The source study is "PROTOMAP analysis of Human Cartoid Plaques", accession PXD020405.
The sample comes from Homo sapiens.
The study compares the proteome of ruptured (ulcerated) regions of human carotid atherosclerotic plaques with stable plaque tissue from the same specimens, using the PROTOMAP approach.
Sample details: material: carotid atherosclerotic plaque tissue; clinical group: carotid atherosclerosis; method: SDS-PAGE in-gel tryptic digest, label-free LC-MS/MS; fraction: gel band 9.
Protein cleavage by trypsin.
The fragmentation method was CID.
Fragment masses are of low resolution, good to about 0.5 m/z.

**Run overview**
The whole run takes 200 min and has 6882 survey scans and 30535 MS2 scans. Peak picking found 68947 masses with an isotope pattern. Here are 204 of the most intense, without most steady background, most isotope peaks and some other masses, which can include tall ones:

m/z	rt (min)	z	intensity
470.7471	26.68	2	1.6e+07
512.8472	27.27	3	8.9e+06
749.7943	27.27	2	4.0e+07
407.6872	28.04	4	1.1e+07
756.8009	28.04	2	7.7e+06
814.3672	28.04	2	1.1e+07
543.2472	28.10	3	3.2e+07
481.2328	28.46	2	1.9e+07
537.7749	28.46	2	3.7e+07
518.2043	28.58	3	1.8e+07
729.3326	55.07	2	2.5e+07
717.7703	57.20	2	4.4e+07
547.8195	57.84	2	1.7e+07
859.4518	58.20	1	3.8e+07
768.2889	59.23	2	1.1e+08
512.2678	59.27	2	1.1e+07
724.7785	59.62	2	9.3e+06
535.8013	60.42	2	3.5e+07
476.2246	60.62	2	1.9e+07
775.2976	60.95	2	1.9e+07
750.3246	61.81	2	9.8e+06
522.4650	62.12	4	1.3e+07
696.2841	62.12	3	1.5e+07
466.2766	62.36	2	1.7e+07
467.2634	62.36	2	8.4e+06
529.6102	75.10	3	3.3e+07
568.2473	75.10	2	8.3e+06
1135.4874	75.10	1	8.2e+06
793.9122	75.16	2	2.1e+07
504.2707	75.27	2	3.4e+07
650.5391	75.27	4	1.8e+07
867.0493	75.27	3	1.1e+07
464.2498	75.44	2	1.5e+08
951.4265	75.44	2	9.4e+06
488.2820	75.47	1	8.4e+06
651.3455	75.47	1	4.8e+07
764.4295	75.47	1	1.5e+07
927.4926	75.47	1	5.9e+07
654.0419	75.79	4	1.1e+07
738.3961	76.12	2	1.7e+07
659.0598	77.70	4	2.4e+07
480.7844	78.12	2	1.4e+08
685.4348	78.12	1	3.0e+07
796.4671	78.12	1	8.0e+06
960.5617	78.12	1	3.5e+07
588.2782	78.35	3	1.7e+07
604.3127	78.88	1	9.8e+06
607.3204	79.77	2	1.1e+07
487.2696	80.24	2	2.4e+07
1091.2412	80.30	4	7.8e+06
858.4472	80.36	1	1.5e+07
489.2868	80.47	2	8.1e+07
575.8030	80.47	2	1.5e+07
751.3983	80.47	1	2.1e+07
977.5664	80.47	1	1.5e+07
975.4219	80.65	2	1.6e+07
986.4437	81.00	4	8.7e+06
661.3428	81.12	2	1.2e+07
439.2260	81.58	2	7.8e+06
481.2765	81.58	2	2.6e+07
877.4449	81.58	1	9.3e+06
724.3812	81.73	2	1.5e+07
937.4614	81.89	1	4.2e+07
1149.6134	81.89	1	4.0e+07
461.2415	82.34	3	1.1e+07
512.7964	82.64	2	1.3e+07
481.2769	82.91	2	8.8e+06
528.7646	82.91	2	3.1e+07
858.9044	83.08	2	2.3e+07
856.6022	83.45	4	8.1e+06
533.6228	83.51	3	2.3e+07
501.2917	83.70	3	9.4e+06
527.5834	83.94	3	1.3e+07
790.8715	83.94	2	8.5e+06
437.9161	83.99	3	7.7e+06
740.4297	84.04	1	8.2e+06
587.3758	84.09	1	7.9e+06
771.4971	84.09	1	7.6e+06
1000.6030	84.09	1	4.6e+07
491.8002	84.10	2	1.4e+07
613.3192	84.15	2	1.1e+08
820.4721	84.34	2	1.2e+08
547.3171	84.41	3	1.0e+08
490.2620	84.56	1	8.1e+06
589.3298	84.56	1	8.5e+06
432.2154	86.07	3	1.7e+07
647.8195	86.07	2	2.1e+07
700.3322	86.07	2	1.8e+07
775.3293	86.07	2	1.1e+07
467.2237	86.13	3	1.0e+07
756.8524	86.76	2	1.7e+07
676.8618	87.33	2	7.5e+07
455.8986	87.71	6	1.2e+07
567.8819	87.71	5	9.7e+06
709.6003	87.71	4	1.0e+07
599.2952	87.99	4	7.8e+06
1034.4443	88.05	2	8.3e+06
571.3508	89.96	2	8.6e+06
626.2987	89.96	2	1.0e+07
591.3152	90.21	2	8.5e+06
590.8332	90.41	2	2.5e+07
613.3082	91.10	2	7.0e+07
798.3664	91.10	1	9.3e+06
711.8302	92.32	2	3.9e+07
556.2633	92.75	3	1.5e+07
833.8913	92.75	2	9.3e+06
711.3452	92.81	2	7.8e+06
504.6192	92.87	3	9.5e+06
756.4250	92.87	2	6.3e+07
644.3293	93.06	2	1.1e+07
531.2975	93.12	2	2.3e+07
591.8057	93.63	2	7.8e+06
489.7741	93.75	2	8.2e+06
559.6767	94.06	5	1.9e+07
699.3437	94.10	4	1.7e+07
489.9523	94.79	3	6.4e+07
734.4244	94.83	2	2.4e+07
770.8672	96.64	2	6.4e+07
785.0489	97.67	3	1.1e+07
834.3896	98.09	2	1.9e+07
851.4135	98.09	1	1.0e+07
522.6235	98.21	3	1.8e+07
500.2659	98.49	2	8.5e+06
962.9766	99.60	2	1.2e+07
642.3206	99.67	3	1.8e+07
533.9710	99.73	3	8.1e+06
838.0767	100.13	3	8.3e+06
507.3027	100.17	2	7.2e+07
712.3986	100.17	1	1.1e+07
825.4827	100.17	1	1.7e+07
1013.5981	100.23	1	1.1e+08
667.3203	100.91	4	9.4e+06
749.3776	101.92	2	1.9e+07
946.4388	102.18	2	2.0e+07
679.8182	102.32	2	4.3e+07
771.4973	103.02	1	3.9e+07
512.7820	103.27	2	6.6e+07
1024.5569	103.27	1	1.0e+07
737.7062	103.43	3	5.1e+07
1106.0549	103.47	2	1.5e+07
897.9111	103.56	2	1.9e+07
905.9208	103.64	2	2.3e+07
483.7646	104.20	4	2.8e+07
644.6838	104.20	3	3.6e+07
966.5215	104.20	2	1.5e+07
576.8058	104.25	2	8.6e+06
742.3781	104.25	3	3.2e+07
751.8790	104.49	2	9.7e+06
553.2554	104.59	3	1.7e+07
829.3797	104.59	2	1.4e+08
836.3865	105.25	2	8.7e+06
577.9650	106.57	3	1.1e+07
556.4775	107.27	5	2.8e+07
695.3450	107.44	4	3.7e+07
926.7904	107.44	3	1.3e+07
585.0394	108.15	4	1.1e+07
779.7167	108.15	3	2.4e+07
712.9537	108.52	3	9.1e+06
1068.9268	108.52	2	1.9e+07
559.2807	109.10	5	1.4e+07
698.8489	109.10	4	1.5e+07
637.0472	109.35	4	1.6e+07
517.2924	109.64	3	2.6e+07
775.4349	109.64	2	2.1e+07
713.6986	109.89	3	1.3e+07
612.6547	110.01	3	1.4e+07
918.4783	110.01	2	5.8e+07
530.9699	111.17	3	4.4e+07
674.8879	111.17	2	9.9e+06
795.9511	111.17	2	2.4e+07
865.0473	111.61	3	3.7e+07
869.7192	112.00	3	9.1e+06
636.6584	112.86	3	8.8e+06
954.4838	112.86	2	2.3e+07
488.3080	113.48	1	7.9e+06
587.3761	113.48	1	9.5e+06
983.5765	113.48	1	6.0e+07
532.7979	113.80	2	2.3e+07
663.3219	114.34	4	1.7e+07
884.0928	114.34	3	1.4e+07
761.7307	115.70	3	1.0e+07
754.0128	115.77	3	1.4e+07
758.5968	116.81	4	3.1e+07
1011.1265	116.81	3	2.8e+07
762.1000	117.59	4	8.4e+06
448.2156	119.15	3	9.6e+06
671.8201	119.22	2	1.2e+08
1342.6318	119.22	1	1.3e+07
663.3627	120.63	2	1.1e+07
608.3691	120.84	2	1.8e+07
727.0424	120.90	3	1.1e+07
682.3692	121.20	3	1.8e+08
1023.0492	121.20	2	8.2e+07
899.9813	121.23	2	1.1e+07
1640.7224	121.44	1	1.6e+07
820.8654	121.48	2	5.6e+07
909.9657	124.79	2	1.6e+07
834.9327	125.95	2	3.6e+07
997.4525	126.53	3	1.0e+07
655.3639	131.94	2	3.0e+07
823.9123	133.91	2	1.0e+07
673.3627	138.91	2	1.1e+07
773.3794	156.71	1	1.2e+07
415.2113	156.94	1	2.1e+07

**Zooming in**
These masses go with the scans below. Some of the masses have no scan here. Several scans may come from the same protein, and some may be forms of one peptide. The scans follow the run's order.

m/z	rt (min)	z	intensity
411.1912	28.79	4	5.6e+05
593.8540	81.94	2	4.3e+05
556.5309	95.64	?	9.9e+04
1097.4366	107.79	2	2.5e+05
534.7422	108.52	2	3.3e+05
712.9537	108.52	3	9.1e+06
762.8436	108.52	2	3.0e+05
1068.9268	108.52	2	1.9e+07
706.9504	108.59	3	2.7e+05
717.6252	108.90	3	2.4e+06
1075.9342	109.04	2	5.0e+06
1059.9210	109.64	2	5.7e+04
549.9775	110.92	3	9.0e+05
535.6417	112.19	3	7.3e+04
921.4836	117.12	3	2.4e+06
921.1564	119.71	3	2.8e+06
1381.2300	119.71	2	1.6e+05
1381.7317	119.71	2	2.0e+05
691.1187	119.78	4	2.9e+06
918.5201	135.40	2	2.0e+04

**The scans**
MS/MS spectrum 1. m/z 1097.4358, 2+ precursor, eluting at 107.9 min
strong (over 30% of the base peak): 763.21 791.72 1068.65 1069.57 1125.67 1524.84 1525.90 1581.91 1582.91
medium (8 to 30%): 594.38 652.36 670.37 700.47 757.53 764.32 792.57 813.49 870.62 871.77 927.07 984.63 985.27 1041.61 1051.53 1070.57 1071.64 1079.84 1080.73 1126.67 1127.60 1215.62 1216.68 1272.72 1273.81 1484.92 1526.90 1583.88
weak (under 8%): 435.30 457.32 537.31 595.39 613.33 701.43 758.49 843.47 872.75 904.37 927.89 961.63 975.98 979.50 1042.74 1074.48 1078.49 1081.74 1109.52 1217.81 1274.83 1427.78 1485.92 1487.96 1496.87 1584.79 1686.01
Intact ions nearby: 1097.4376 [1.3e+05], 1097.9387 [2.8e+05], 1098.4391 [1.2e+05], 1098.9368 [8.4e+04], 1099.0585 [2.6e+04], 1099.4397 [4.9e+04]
Ranked matches:
1. EC[Carbamidomethyl]YC[Carbamidomethyl]PPD[Carbamidomethyl]FPSALYC[Carbamidomethyl]DSR	long shot
2. E[Carbamidomethyl]C[Carbamidomethyl]YC[Carbamidomethyl]PPDFPSALYC[Carbamidomethyl]DSR	long shot
Too few site-determining ions to place the modification firmly.
Ions assigned (first sequence):
y4: 537.31
y5: 700.47
y6: 813.49
y9: 1068.65
y10: 1215.62
y12: 1484.92
y13: 1581.91
y13++: 791.72
y14++: 871.77
b4: 613.33
b7: 979.50
y9-NH3: 1051.53
b3-H2O: 435.30
b7-H2O: 961.63
b8-NH3: 1109.52
y5 iso1: 701.43
y10 iso1: 1216.68
y12 iso1: 1485.92
y13 iso1: 1582.91

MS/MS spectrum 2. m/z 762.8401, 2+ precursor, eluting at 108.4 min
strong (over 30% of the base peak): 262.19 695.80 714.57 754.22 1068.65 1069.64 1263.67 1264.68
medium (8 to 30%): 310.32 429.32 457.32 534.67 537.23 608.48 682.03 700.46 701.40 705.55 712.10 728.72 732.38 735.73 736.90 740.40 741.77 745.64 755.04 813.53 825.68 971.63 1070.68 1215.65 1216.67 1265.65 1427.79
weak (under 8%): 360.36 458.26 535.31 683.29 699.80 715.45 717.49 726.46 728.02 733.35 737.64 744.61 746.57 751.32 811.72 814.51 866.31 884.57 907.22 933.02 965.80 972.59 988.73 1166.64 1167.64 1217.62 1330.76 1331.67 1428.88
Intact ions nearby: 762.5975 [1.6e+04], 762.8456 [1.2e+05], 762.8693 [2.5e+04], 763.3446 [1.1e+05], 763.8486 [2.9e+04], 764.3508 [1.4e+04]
Ranked matches:
1. PPDFPSALYC[Carbamidomethyl]DSR	near certain
Ions assigned:
y2: 262.19
y4: 537.23
y5: 700.46
y6: 813.53
y7: 884.57
y8: 971.63
y9: 1068.65
y10: 1215.65
y10++: 608.48
y11: 1330.76
y12: 1427.79
y12++: 714.57
b3: 310.32
b4: 457.32
b8: 825.68
b9: 988.73
b11: 1263.67
y3-NH3: 360.36
y5-NH3: 683.29
y12-H2O++: 705.55
a4: 429.32
prec-H2O++: 754.22
b4 iso1: 458.26
y5 iso1: 701.40
y6 iso1: 814.51
y8 iso1: 972.59
y9 iso1: 1069.64
y10 iso1: 1216.67
b11 iso1: 1264.68
y12 iso1: 1428.88

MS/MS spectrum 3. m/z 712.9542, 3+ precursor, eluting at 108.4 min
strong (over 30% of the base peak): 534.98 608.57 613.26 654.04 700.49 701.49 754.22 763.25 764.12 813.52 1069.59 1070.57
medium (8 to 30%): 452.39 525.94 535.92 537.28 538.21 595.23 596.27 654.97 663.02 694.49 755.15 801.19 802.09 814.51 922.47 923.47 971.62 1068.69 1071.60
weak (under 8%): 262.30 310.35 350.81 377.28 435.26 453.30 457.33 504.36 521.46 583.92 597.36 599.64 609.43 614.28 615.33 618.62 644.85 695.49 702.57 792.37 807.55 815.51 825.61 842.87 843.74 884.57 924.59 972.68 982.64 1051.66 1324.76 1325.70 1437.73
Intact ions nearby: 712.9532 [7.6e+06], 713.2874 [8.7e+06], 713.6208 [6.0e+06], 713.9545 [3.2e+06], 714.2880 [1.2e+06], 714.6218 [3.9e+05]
Compared with scan 2, the neutral mass is about 612.18 Da heavier. The two peak together, so the shorter may have broken off the longer in the ion source. Shared peaks include that scan's y4, y5, y6, y7, y8, y9 and y10++. Shifted by that mass: scan 2's b3 to 922.47 (b7 here), b4 to 1069.59 (b8 here), b8 to 1437.73 (b12 here).
Ranked matches:
1. EC[Carbamidomethyl]YC[Carbamidomethyl]PPDFPSALYC[Carbamidomethyl]DSR	near certain
Ions assigned:
y3: 377.28
y4: 537.28
y5: 700.49
y5++: 350.81
y6: 813.52
y7: 884.57
y8: 971.62
y9: 1068.69
y9++: 534.98
y10++: 608.57
y13++: 763.25
y14++: 842.87
b4: 613.26
b6: 807.55
b7: 922.47
b8: 1069.59
b9++: 583.92
b11: 1324.76
b11++: 663.02
b12: 1437.73
b13++: 801.19
y9-H2O++: 525.94
y13-H2O++: 754.22
b3-H2O: 435.26
b4-H2O: 595.23
b10-H2O++: 618.62
b11-H2O++: 654.04
y4 iso1: 538.21
b4-H2O iso1: 596.27
b4 iso1: 614.28
y6 iso1: 814.51
b7 iso1: 923.47
y8 iso1: 972.68
b8 iso1: 1070.57
b11 iso1: 1325.70

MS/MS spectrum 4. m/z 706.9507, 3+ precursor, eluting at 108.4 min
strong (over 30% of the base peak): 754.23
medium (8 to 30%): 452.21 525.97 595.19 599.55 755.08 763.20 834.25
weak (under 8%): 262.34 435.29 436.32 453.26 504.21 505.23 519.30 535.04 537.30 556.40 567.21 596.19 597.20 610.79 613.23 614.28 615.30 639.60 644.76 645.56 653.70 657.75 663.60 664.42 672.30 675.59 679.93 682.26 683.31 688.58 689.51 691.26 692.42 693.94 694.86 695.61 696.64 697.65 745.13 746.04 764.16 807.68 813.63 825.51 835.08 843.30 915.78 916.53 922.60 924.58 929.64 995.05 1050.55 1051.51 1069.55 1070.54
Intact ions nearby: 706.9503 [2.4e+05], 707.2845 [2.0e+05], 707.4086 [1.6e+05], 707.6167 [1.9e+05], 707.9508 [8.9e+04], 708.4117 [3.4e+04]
Relative to scan 3, this peptide measures about 18.01 Da lighter. The peaks in common include that scan's b4, b7, b8, y4 and y6. Moved by the same mass, divided by the ion's charge: that scan's y9 to 1050.55, y9++ to 525.97, y10++ to 599.55, y13++ to 754.23, y14++ to 834.25.
Ranked matches:
1. EC[Carbamidomethyl]YC[Carbamidomethyl]PPDFPS[Dehydrated]ALYC[Carbamidomethyl]DSR	toss-up
2. EC[Carbamidomethyl]YC[Carbamidomethyl]PPDFPSALYC[Carbamidomethyl]D[Dehydrated]SR	long shot
Too few site-determining ions to place the modification firmly.
Ions assigned (first sequence):
y4: 537.30
y6: 813.63
y9: 1050.55
y9++: 525.97
y10++: 599.55
y13++: 754.23
y14++: 834.25
y15++: 915.78
b4: 613.23
b7: 922.60
b8: 1069.55
y4-H2O: 519.30
b3-H2O: 435.29
b4-H2O: 595.19
b5-H2O: 692.42
b3-H2O iso1: 436.32
b4-H2O iso1: 596.19
b4 iso1: 614.28
b8 iso1: 1070.54

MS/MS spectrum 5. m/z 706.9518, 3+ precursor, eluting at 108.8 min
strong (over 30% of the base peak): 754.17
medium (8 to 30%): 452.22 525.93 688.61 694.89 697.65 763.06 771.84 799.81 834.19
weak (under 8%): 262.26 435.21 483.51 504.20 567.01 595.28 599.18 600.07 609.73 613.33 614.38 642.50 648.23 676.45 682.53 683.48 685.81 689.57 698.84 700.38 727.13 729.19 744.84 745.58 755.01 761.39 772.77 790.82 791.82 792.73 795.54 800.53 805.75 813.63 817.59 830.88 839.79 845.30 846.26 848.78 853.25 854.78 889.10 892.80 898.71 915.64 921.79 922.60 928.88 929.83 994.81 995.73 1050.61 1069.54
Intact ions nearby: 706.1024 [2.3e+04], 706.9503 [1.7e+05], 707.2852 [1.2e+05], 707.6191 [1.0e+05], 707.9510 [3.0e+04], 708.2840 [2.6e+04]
Against scan 3, this peptide measures about 18.01 Da lighter. The peaks in common include scan 3's y5. Shifted by that mass, divided by the ion's charge: that scan's y9 to 1050.61, y9++ to 525.93, y13++ to 754.17, y14++ to 834.19.
Ranked matches:
1. EC[Carbamidomethyl]YC[Carbamidomethyl]PPDFPS[Dehydrated]ALYC[Carbamidomethyl]DSR	likely
Ions assigned:
y5: 700.38
y9: 1050.61
y9++: 525.93
y13++: 754.17
y14++: 834.19

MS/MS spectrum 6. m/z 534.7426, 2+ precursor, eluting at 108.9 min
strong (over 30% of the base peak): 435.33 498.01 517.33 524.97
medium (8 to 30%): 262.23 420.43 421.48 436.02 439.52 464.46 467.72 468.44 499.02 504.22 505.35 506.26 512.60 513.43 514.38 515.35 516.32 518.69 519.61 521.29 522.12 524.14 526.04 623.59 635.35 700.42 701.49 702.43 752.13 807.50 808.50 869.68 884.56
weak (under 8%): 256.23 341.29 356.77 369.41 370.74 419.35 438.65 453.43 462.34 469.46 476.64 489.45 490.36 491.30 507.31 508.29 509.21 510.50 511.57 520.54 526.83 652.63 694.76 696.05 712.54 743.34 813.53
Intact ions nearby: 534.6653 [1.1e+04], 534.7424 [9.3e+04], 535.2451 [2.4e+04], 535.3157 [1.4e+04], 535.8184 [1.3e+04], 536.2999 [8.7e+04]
Ranked matches:
1. PSALYC[Carbamidomethyl]DSR	toss-up
Ions assigned:
y2: 262.23
y5: 700.42
y6: 813.53
y7: 884.56
b3: 256.23
b4: 369.41
b7: 807.50
a4: 341.29
b7 iso1: 808.50

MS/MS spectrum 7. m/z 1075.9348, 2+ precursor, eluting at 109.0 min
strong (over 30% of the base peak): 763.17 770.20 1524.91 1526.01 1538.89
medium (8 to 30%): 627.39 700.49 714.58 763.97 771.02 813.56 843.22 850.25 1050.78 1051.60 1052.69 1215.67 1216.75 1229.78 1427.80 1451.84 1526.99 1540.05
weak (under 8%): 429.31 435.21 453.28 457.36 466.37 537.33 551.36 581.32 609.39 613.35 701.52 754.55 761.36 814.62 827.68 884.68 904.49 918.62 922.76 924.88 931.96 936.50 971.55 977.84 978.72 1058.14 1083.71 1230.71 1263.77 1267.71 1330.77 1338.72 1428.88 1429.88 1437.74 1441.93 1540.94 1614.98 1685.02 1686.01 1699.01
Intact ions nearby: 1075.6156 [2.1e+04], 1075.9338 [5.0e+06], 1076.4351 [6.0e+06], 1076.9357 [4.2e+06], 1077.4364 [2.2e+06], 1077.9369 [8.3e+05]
Relative to scan 3, this peptide measures about 14.01 Da heavier. Recurring here: scan 3's y4, y5, y6, y7, y8 and y13++. Moved by the same mass: that scan's b4 to 627.39, b7 to 936.50, b8 to 1083.71, b11 to 1338.72, b12 to 1451.84.
Ranked matches:
1. EC[Carbamidomethyl]YC[Propionamide]PPDFPSALYC[Carbamidomethyl]DSR	very likely
Ions assigned:
y4: 537.33
y5: 700.49
y6: 813.56
y7: 884.68
y8: 971.55
y10: 1215.67
y11: 1330.77
y12: 1427.80
y12++: 714.58
y13: 1524.91
y13++: 763.17
y14: 1699.01
y14++: 850.25
b3: 453.28
b4: 627.39
b7: 936.50
b8: 1083.71
b10: 1267.71
b11: 1338.72
b12: 1451.84
b13: 1614.98
y9-NH3: 1051.60
b3-H2O: 435.21
b4-H2O: 609.39
b7-H2O: 918.62
y5 iso1: 701.52
y6 iso1: 814.62
y9-NH3 iso1: 1052.69
y10 iso1: 1216.75
y12 iso1: 1428.88
y13 iso1: 1526.01

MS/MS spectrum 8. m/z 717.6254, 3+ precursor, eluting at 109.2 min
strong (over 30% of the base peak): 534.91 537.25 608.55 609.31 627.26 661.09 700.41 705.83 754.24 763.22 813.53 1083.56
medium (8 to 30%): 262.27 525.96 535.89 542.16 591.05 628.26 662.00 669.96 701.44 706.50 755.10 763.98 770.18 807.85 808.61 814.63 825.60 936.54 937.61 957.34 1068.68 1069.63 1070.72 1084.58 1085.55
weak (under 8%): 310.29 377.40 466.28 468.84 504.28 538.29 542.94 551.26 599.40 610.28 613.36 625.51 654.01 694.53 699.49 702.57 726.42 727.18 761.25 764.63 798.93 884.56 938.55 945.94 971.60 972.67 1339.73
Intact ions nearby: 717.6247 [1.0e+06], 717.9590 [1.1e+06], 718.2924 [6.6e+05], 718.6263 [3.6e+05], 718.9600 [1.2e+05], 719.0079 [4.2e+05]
Against scan 3, this peptide measures about 14.01 Da heavier. The peaks in common include that scan's y5, y6, y7, y8, y9, y9++, y10++ and y13++. Shifted by that mass, divided by the ion's charge: that scan's b4 to 627.26, b7 to 936.54, b8 to 1083.56, b9++ to 591.05, b11++ to 669.96.
Ranked matches:
1. E[Methyl]C[Carbamidomethyl]YC[Carbamidomethyl]PPDFPSALYC[Carbamidomethyl]DSR	very likely
Ions assigned:
y2: 262.27
y3: 377.40
y4: 537.25
y5: 700.41
y6: 813.53
y7: 884.56
y8: 971.60
y9: 1068.68
y9++: 534.91
y10++: 608.55
y13++: 763.22
b4: 627.26
b7: 936.54
b8: 1083.56
b8++: 542.16
b9++: 591.05
b11++: 669.96
b12++: 726.42
b13++: 807.85
y9-H2O++: 525.96
b10-H2O++: 625.51
b11-H2O++: 661.09
b13-H2O++: 798.93
y4 iso1: 538.29
b4 iso1: 628.26
y5 iso1: 701.44
y6 iso1: 814.63
b7 iso1: 937.61
y8 iso1: 972.67
y9 iso1: 1069.63
b8 iso1: 1084.58

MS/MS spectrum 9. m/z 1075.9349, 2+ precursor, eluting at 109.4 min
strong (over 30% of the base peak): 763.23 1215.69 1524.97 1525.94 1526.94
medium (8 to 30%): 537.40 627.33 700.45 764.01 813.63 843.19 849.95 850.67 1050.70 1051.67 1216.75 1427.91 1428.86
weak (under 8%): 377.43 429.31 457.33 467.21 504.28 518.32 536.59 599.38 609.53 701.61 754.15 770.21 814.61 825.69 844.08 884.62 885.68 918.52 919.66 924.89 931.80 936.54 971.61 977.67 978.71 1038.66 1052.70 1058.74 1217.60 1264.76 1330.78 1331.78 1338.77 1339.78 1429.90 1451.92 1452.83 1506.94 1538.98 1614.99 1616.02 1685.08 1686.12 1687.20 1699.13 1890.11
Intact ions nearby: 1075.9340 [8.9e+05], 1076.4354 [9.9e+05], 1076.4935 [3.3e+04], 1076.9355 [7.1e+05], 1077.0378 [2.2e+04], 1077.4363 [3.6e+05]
The same neutral mass as scan 8, in a different charge state and at about the same time. Recurring here: scan 8's b7, y3, y4, y5, y6, y7, y8 and y13++.
Ranked matches:
1. E[Methyl]C[Carbamidomethyl]YC[Carbamidomethyl]PPDFPSALYC[Carbamidomethyl]DSR	very likely
Ions assigned:
y3: 377.43
y4: 537.40
y5: 700.45
y6: 813.63
y7: 884.62
y8: 971.61
y10: 1215.69
y11: 1330.78
y12: 1427.91
y13: 1524.97
y13++: 763.23
y14: 1685.08
y14++: 843.19
b3: 467.21
b4: 627.33
b7: 936.54
b11: 1338.77
b12: 1451.92
b13: 1614.99
b15: 1890.11
y9-H2O: 1050.70
y9-NH3: 1051.67
y13-H2O: 1506.94
b4-H2O: 609.53
b7-H2O: 918.52
a4: 599.38
y5 iso1: 701.61
y6 iso1: 814.61
y7 iso1: 885.68
b7-H2O iso1: 919.66
y9-NH3 iso1: 1052.70
y10 iso1: 1216.75
y11 iso1: 1331.78
b11 iso1: 1339.78
y12 iso1: 1428.86
b12 iso1: 1452.83
y13 iso1: 1525.94
b13 iso1: 1616.02
y14 iso1: 1686.12

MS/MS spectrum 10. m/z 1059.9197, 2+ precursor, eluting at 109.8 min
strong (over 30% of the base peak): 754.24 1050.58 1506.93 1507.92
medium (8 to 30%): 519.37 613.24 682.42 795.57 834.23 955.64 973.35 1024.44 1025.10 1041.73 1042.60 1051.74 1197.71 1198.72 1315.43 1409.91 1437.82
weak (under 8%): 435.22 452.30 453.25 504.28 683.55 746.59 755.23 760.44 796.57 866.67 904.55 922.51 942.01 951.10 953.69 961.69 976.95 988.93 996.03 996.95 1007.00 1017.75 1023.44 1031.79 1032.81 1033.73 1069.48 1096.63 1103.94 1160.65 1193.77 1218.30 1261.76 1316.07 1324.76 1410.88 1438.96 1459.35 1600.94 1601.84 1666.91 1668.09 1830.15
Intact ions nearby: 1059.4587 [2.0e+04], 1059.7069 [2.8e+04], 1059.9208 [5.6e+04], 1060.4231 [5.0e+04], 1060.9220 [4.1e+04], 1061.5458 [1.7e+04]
Relative to scan 3, the neutral mass is about 18.02 Da lighter. Recurring here: scan 3's b4, b7, b8, b11 and b12. Moved by the same mass: scan 3's y4 to 519.37, y5 to 682.42, y6 to 795.57, y7 to 866.67, y8 to 953.69.
Ranked matches:
1. EC[Carbamidomethyl]YC[Carbamidomethyl]PPDFPSALYC[Carbamidomethyl]D[Dehydrated]SR	toss-up
2. EC[Carbamidomethyl]YC[Carbamidomethyl]PPDFPSALYC[Carbamidomethyl]DS[Dehydrated]R	toss-up
Too few site-determining ions to place the modification firmly.
Ions assigned (first sequence):
y4: 519.37
y5: 682.42
y6: 795.57
y7: 866.67
y8: 953.69
y9: 1050.58
y10: 1197.71
y12: 1409.91
y13: 1506.93
y13++: 754.24
y14: 1666.91
y14++: 834.23
b4: 613.24
b7: 922.51
b8: 1069.48
b11: 1324.76
b12: 1437.82
b13: 1600.94
b3-H2O: 435.22
b7-H2O: 904.55
y5 iso1: 683.55
y6 iso1: 796.57
y9 iso1: 1051.74
y10 iso1: 1198.72
y12 iso1: 1410.88
b12 iso1: 1438.96
y13 iso1: 1507.92
b13 iso1: 1601.84
y14 iso1: 1668.09

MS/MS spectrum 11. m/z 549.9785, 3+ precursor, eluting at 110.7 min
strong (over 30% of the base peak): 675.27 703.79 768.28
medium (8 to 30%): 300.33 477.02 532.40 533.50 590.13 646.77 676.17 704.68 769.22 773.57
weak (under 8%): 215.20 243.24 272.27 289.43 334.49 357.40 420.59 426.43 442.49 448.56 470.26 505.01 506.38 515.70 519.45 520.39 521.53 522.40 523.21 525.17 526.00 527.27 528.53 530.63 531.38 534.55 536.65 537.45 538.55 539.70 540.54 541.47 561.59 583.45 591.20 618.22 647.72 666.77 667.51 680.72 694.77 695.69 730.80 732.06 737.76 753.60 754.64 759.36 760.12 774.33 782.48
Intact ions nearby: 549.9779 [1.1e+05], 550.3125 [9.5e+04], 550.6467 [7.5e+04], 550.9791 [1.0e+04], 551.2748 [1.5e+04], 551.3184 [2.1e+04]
Ranked matches: unassigned

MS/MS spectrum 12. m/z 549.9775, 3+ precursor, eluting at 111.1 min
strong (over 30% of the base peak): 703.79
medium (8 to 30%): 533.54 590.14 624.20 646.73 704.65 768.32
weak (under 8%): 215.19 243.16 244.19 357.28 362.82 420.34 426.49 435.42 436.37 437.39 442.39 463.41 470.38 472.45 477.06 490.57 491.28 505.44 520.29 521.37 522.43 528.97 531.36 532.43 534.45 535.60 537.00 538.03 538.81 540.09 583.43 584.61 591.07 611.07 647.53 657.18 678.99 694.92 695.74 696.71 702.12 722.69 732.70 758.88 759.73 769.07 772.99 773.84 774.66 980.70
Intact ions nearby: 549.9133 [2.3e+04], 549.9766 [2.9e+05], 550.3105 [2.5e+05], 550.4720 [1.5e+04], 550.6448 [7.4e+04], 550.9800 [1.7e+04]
Ranked matches: none found

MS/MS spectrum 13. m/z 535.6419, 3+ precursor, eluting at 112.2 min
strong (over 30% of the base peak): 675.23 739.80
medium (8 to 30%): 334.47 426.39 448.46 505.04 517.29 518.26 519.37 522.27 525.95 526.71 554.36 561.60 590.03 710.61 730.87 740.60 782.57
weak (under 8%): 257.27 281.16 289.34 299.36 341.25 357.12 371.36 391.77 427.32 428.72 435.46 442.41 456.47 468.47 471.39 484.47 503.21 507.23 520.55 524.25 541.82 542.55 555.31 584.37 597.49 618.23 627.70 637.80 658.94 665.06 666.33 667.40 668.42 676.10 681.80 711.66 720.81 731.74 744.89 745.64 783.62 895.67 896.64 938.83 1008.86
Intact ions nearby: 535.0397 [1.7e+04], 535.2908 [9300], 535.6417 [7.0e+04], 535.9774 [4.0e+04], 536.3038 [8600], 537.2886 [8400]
Ranked matches:
1. LE[Methyl]NLLLLDLQHNR	likely
Ions assigned:
y2: 289.34
y3: 426.39
y4: 554.36
y5: 667.40
y5++: 334.47
y6: 782.57
y7: 895.67
y7++: 448.46
y8++: 505.04
y9++: 561.60
y11++: 675.23
b2: 257.27
b3: 371.36
b4: 484.47
b5: 597.49
b6: 710.61
b8: 938.83
b9++: 526.71
y3 iso1: 427.32
y4 iso1: 555.31
y5 iso1: 668.42
b6 iso1: 711.66
y6 iso1: 783.62
y7 iso1: 896.64

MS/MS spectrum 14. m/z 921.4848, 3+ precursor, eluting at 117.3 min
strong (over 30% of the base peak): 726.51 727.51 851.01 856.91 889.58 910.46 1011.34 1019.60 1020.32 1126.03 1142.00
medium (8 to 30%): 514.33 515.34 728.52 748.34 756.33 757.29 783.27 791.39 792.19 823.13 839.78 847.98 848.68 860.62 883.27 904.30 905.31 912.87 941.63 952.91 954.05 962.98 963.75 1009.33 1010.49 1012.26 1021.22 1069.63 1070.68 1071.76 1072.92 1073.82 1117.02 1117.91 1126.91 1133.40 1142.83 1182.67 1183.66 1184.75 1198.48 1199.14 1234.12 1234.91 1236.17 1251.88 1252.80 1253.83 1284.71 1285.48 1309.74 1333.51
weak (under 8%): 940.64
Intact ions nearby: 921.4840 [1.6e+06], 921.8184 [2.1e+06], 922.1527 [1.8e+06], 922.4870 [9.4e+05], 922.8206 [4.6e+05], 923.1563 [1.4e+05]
Ranked matches:
1. VPTAIHQLYLDSNKIETIPN[Deamidated]GYFK	toss-up
2. VPTAIHQLYLDSN[Deamidated]KIETIPNGYFK	long shot
Too few site-determining ions to place the modification firmly.
Ions assigned (first sequence):
y4: 514.33
y6: 726.51
y8: 940.64
y9: 1069.63
y10: 1182.67
y13++: 756.33
b8: 860.62
y4 iso1: 515.34

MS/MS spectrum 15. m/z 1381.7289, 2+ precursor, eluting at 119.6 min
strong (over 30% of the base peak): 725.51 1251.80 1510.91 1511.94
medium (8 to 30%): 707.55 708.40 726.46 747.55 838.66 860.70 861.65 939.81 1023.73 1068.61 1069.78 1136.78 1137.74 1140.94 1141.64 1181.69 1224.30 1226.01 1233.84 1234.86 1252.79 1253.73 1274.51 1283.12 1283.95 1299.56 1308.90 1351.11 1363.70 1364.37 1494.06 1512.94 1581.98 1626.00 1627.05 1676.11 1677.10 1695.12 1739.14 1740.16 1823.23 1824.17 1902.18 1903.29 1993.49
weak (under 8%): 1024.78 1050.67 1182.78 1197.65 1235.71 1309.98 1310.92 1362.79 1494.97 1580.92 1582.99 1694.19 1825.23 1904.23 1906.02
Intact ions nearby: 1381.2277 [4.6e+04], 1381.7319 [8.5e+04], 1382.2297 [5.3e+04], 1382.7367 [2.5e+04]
Ranked matches:
1. VPTAIHQLYLDSNKIETIPNGYFK with an M+1 precursor	toss-up
2. VPTAIHQLYLDSN[Deamidated]KIETIPNGYFK	long shot
3. VPTAIHQ[Deamidated]LYLDSNKIETIPNGYFK	long shot
Ions assigned (first sequence):
y6: 725.51
y7: 838.66
y9: 1068.61
y10: 1181.69
y13: 1510.91
y14: 1626.00
y15: 1739.14
y16: 1902.18
y19++: 1140.94
b7: 747.55
b8: 860.70
b9: 1023.73
b10: 1136.78
b11: 1251.80
b14: 1580.92
b15: 1694.19
b16: 1823.23
y6-H2O: 707.55
y9-H2O: 1050.67
y22-H2O++: 1274.51
b11-H2O: 1233.84
b15-H2O: 1676.11
b17-H2O: 1906.02
y6 iso1: 726.46
b8 iso1: 861.65
b9 iso1: 1024.78
y9 iso1: 1069.78
b10 iso1: 1137.74
y10 iso1: 1182.78
b11 iso1: 1252.79
y13 iso1: 1511.94
y14 iso1: 1627.05
b15-H2O iso1: 1677.10
y15 iso1: 1740.16
b16 iso1: 1824.17
y16 iso1: 1903.29

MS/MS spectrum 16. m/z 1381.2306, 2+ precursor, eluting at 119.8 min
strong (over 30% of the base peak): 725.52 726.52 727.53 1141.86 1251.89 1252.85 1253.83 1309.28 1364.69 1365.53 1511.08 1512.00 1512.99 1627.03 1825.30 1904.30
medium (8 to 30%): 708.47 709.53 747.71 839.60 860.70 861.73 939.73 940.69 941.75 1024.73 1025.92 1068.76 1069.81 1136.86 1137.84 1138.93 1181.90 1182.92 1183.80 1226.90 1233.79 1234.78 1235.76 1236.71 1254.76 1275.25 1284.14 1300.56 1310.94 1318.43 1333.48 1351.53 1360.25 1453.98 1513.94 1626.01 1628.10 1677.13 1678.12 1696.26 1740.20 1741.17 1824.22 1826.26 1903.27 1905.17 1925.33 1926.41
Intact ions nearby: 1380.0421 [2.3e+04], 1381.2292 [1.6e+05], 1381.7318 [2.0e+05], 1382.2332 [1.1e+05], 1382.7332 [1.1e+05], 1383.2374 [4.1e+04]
Ranked matches:
1. VPTAIHQLYLDSNKIETIPNGYFK	very likely
Ions assigned:
y6: 725.52
y8: 939.73
y9: 1068.76
y10: 1181.90
y13: 1511.08
y14: 1626.01
b7: 747.71
b8: 860.70
b10: 1136.86
b11: 1251.89
y6-NH3: 708.47
b11-H2O: 1233.79
b15-NH3: 1677.13
y8 iso1: 940.69
b15-NH3 iso1: 1678.12

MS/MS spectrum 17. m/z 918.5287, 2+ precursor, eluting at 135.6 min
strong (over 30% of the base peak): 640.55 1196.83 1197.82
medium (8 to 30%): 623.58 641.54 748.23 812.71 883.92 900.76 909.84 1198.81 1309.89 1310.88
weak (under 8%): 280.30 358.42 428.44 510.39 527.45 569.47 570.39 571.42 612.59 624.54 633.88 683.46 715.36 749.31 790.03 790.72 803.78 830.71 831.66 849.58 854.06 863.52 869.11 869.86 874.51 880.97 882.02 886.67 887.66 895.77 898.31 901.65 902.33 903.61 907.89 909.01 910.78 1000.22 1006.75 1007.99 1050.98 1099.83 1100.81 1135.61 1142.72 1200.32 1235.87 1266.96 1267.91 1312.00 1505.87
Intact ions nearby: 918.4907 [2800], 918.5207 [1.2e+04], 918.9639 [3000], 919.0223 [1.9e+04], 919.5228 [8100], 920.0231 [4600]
Ranked matches:
1. VLEK[Carbamidomethyl]LPGLVFLYMEK	toss-up
2. VLE[Carbamidomethyl]KLPGLVFLYMEK	long shot
Too few site-determining ions to place the modification firmly.
Ions assigned (first sequence):
y4: 570.39
y5: 683.46
y9: 1099.83
y10: 1196.83
y11: 1309.89
y12++: 748.23
y13++: 812.71
y14++: 869.11
b4: 527.45
b5: 640.55
b9: 1006.75
b11: 1266.96
b4-NH3: 510.39
b5-NH3: 623.58
a5: 612.59
prec-H2O++: 909.84
y4 iso1: 571.42
b5-NH3 iso1: 624.54
b5 iso1: 641.54
y10 iso1: 1197.82
b11 iso1: 1267.91
y11 iso1: 1310.88

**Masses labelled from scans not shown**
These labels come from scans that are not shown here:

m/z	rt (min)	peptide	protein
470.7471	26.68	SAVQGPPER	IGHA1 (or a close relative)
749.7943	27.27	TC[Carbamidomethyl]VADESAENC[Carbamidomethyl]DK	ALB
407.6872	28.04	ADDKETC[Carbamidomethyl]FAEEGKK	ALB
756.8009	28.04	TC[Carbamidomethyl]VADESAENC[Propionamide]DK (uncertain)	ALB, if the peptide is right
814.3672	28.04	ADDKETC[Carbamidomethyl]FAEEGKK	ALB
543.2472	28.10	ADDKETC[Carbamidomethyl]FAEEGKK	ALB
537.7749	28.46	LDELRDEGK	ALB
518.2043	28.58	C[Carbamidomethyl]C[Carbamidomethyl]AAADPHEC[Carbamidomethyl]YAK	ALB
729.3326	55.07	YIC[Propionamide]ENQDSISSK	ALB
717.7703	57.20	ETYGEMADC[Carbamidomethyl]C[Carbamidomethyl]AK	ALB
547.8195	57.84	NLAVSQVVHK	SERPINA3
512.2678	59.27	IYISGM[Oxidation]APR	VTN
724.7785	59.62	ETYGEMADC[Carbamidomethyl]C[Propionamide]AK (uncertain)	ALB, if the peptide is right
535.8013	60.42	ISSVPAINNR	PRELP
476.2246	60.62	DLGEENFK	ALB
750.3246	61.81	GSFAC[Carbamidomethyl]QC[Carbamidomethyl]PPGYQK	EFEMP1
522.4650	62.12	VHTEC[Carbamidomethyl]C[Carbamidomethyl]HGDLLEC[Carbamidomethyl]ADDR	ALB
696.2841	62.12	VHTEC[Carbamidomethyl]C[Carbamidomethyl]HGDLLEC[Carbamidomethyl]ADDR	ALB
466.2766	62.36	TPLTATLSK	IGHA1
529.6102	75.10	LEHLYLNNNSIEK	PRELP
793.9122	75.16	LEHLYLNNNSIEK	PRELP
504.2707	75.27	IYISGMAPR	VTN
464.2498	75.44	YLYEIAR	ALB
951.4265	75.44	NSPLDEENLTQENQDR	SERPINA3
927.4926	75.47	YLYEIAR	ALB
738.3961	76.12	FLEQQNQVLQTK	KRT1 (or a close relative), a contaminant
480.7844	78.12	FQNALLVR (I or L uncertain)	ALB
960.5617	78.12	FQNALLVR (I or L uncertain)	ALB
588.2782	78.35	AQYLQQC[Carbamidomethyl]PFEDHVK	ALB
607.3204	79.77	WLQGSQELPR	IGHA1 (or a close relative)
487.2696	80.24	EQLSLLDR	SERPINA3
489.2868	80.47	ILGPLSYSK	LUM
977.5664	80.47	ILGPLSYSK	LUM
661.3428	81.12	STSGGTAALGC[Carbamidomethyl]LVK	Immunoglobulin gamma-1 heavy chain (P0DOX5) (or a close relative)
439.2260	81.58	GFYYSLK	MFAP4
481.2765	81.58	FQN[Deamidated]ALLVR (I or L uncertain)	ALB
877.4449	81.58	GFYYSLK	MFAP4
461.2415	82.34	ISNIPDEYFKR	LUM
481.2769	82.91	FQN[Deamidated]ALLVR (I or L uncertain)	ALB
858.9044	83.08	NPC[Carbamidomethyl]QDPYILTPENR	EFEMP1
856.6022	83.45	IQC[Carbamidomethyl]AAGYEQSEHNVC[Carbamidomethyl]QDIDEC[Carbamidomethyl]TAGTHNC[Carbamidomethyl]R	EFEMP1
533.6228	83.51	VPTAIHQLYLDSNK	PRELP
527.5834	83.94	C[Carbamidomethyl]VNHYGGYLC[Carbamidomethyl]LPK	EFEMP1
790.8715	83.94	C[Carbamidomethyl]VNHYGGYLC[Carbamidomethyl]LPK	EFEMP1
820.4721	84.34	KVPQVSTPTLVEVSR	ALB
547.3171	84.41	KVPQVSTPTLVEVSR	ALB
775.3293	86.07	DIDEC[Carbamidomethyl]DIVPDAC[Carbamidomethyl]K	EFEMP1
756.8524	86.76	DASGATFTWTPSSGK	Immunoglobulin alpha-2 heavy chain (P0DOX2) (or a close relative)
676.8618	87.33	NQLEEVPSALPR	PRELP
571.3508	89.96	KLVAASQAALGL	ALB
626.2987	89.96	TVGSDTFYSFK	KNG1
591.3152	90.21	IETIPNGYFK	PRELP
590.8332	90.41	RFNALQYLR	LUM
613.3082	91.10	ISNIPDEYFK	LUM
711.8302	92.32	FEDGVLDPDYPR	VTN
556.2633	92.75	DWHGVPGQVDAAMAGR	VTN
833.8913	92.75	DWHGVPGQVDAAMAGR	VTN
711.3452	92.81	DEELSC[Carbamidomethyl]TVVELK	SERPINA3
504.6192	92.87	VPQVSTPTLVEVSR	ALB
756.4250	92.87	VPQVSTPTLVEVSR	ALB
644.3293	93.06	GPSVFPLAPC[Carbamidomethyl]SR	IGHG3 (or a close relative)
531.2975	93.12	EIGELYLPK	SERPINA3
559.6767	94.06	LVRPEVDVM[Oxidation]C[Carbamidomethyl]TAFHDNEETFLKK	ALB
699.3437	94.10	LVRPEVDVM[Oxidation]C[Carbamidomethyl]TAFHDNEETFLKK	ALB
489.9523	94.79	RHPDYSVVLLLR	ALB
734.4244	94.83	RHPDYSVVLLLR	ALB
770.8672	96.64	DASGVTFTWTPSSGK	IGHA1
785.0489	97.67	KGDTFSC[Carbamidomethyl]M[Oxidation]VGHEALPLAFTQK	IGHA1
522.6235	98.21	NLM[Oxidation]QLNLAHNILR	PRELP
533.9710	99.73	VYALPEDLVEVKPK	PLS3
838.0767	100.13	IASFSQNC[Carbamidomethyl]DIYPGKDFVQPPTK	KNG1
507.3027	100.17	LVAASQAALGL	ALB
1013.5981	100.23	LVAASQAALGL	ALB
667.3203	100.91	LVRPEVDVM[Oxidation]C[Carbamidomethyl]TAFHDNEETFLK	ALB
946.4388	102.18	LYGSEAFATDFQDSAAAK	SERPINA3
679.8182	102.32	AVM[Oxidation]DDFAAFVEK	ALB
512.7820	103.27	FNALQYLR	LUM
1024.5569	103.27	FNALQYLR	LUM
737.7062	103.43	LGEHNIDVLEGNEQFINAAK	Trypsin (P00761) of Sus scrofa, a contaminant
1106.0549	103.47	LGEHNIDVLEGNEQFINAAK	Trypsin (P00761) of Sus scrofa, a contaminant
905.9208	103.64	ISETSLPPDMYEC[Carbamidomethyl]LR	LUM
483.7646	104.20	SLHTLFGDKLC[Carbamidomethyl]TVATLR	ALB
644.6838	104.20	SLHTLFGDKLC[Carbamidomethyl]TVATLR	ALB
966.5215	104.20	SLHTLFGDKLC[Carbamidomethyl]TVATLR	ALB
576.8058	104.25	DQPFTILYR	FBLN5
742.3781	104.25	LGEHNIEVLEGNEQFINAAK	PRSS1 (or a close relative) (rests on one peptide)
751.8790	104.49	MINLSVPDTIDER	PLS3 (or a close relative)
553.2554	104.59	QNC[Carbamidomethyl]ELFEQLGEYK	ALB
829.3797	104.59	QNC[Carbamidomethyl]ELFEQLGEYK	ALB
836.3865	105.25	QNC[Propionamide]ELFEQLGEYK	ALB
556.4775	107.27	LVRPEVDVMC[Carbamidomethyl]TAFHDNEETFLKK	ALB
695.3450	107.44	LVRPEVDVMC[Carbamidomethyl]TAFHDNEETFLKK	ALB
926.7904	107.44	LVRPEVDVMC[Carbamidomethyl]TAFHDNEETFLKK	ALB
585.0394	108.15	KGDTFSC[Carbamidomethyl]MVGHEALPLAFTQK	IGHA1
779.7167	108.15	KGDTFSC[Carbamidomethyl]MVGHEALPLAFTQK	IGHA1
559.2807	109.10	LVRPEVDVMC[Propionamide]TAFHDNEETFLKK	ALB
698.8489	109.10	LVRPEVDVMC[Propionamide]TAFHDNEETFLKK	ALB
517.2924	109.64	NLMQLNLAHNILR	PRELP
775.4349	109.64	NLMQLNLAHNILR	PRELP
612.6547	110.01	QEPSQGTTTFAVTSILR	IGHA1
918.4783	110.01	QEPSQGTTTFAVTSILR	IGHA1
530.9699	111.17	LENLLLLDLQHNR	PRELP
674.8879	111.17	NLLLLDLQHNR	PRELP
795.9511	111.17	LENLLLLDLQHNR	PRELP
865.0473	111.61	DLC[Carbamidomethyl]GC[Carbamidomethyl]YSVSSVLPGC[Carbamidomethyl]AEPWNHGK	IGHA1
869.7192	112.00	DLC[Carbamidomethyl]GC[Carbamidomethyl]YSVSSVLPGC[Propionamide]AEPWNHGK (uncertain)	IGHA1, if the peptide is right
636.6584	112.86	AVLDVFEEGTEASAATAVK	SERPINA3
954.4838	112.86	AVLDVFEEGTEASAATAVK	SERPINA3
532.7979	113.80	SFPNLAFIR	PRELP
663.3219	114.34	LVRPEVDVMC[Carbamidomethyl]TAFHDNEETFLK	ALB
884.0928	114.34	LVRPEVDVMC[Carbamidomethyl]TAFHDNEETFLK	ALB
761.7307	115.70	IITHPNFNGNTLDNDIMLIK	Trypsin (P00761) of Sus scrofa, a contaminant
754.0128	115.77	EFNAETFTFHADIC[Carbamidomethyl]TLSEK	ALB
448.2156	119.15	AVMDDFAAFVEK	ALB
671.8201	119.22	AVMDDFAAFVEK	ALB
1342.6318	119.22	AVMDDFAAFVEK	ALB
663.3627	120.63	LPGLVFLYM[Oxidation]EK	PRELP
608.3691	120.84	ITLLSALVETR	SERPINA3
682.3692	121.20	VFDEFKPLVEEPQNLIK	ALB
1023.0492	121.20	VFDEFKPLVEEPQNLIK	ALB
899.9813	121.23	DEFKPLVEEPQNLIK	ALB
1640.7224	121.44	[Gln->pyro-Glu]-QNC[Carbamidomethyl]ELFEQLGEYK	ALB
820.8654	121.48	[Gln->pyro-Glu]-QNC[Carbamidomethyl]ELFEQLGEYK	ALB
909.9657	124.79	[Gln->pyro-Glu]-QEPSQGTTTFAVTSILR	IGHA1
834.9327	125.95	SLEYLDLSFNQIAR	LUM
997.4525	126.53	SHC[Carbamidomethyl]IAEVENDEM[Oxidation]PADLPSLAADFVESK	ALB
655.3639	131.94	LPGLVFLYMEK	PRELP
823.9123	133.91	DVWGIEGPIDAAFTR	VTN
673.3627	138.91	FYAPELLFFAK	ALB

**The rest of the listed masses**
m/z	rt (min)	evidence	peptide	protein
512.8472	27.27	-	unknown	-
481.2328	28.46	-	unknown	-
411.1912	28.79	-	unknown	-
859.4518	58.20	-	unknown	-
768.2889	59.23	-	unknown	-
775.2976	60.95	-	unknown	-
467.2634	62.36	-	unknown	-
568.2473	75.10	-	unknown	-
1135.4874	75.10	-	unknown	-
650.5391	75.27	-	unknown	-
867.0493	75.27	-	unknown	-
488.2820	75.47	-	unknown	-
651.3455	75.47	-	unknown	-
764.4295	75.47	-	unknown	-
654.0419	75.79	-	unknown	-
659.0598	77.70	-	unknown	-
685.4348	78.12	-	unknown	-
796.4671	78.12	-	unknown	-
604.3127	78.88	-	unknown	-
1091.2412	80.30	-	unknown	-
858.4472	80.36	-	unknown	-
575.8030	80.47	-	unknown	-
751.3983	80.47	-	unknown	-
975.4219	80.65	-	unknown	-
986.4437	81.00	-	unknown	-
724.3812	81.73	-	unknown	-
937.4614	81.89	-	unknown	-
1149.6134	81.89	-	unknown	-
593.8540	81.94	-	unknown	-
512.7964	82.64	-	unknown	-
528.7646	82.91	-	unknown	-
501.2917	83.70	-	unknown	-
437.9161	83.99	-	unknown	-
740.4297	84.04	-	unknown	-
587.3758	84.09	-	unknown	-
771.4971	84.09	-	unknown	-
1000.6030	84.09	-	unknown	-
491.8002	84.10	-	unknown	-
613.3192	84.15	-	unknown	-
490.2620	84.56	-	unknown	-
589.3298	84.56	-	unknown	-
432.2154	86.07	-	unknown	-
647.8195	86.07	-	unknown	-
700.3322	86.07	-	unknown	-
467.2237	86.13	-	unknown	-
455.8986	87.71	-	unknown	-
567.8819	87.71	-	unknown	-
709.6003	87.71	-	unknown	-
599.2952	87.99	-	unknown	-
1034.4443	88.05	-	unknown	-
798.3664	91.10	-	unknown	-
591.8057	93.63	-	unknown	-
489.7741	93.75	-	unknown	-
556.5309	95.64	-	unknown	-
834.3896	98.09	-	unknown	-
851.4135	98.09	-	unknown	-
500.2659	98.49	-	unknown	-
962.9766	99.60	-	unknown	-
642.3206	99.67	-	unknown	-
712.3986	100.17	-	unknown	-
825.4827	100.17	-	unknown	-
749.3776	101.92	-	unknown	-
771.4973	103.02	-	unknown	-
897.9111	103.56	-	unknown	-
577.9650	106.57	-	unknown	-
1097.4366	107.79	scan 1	EC[Carbamidomethyl]YC[Carbamidomethyl]PPD[Carbamidomethyl]FPSALYC[Carbamidomethyl]DSR (only a guess)	PRELP, if the peptide is right
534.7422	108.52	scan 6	PSALYC[Carbamidomethyl]DSR (only a guess)	PRELP, if the peptide is right
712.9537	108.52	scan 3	EC[Carbamidomethyl]YC[Carbamidomethyl]PPDFPSALYC[Carbamidomethyl]DSR	PRELP
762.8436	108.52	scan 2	PPDFPSALYC[Carbamidomethyl]DSR	PRELP
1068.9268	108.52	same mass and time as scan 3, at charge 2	EC[Carbamidomethyl]YC[Carbamidomethyl]PPDFPSALYC[Carbamidomethyl]DSR	PRELP
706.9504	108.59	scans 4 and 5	EC[Carbamidomethyl]YC[Carbamidomethyl]PPDFPS[Dehydrated]ALYC[Carbamidomethyl]DSR (uncertain)	PRELP, if the peptide is right
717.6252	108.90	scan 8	E[Methyl]C[Carbamidomethyl]YC[Carbamidomethyl]PPDFPSALYC[Carbamidomethyl]DSR	PRELP
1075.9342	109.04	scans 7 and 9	EC[Carbamidomethyl]YC[Propionamide]PPDFPSALYC[Carbamidomethyl]DSR	PRELP
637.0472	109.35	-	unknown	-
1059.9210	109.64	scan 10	EC[Carbamidomethyl]YC[Carbamidomethyl]PPDFPSALYC[Carbamidomethyl]D[Dehydrated]SR (site uncertain)	PRELP
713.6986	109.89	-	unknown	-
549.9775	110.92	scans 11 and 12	unknown	-
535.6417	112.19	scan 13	LE[Methyl]NLLLLDLQHNR (uncertain)	PRELP, if the peptide is right
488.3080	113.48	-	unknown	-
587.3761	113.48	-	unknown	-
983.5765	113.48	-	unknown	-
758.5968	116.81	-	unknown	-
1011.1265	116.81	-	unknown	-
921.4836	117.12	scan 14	VPTAIHQLYLDSNKIETIPN[Deamidated]GYFK (uncertain)	PRELP, if the peptide is right
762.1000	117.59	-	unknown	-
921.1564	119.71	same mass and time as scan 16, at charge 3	VPTAIHQLYLDSNKIETIPNGYFK	PRELP
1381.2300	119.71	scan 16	VPTAIHQLYLDSNKIETIPNGYFK	PRELP
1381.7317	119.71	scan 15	VPTAIHQLYLDSNKIETIPNGYFK with an M+1 precursor (only a guess)	PRELP, if the peptide is right
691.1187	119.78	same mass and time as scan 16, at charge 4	VPTAIHQLYLDSNKIETIPNGYFK	PRELP
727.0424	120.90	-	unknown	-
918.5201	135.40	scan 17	VLEK[Carbamidomethyl]LPGLVFLYMEK (site uncertain)	PRELP
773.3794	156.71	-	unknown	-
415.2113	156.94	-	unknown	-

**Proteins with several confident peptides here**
- Scans 2, 3, 4, 7, 8, 9, 10, 16 and 17: 4 peptides of Prolargin (PRELP, P51888). These scans cover residues 76-92, 145-159 and 240-263 of its 382 residues. Scans 1, 5, 6, 13, 14 and 15 may belong here too.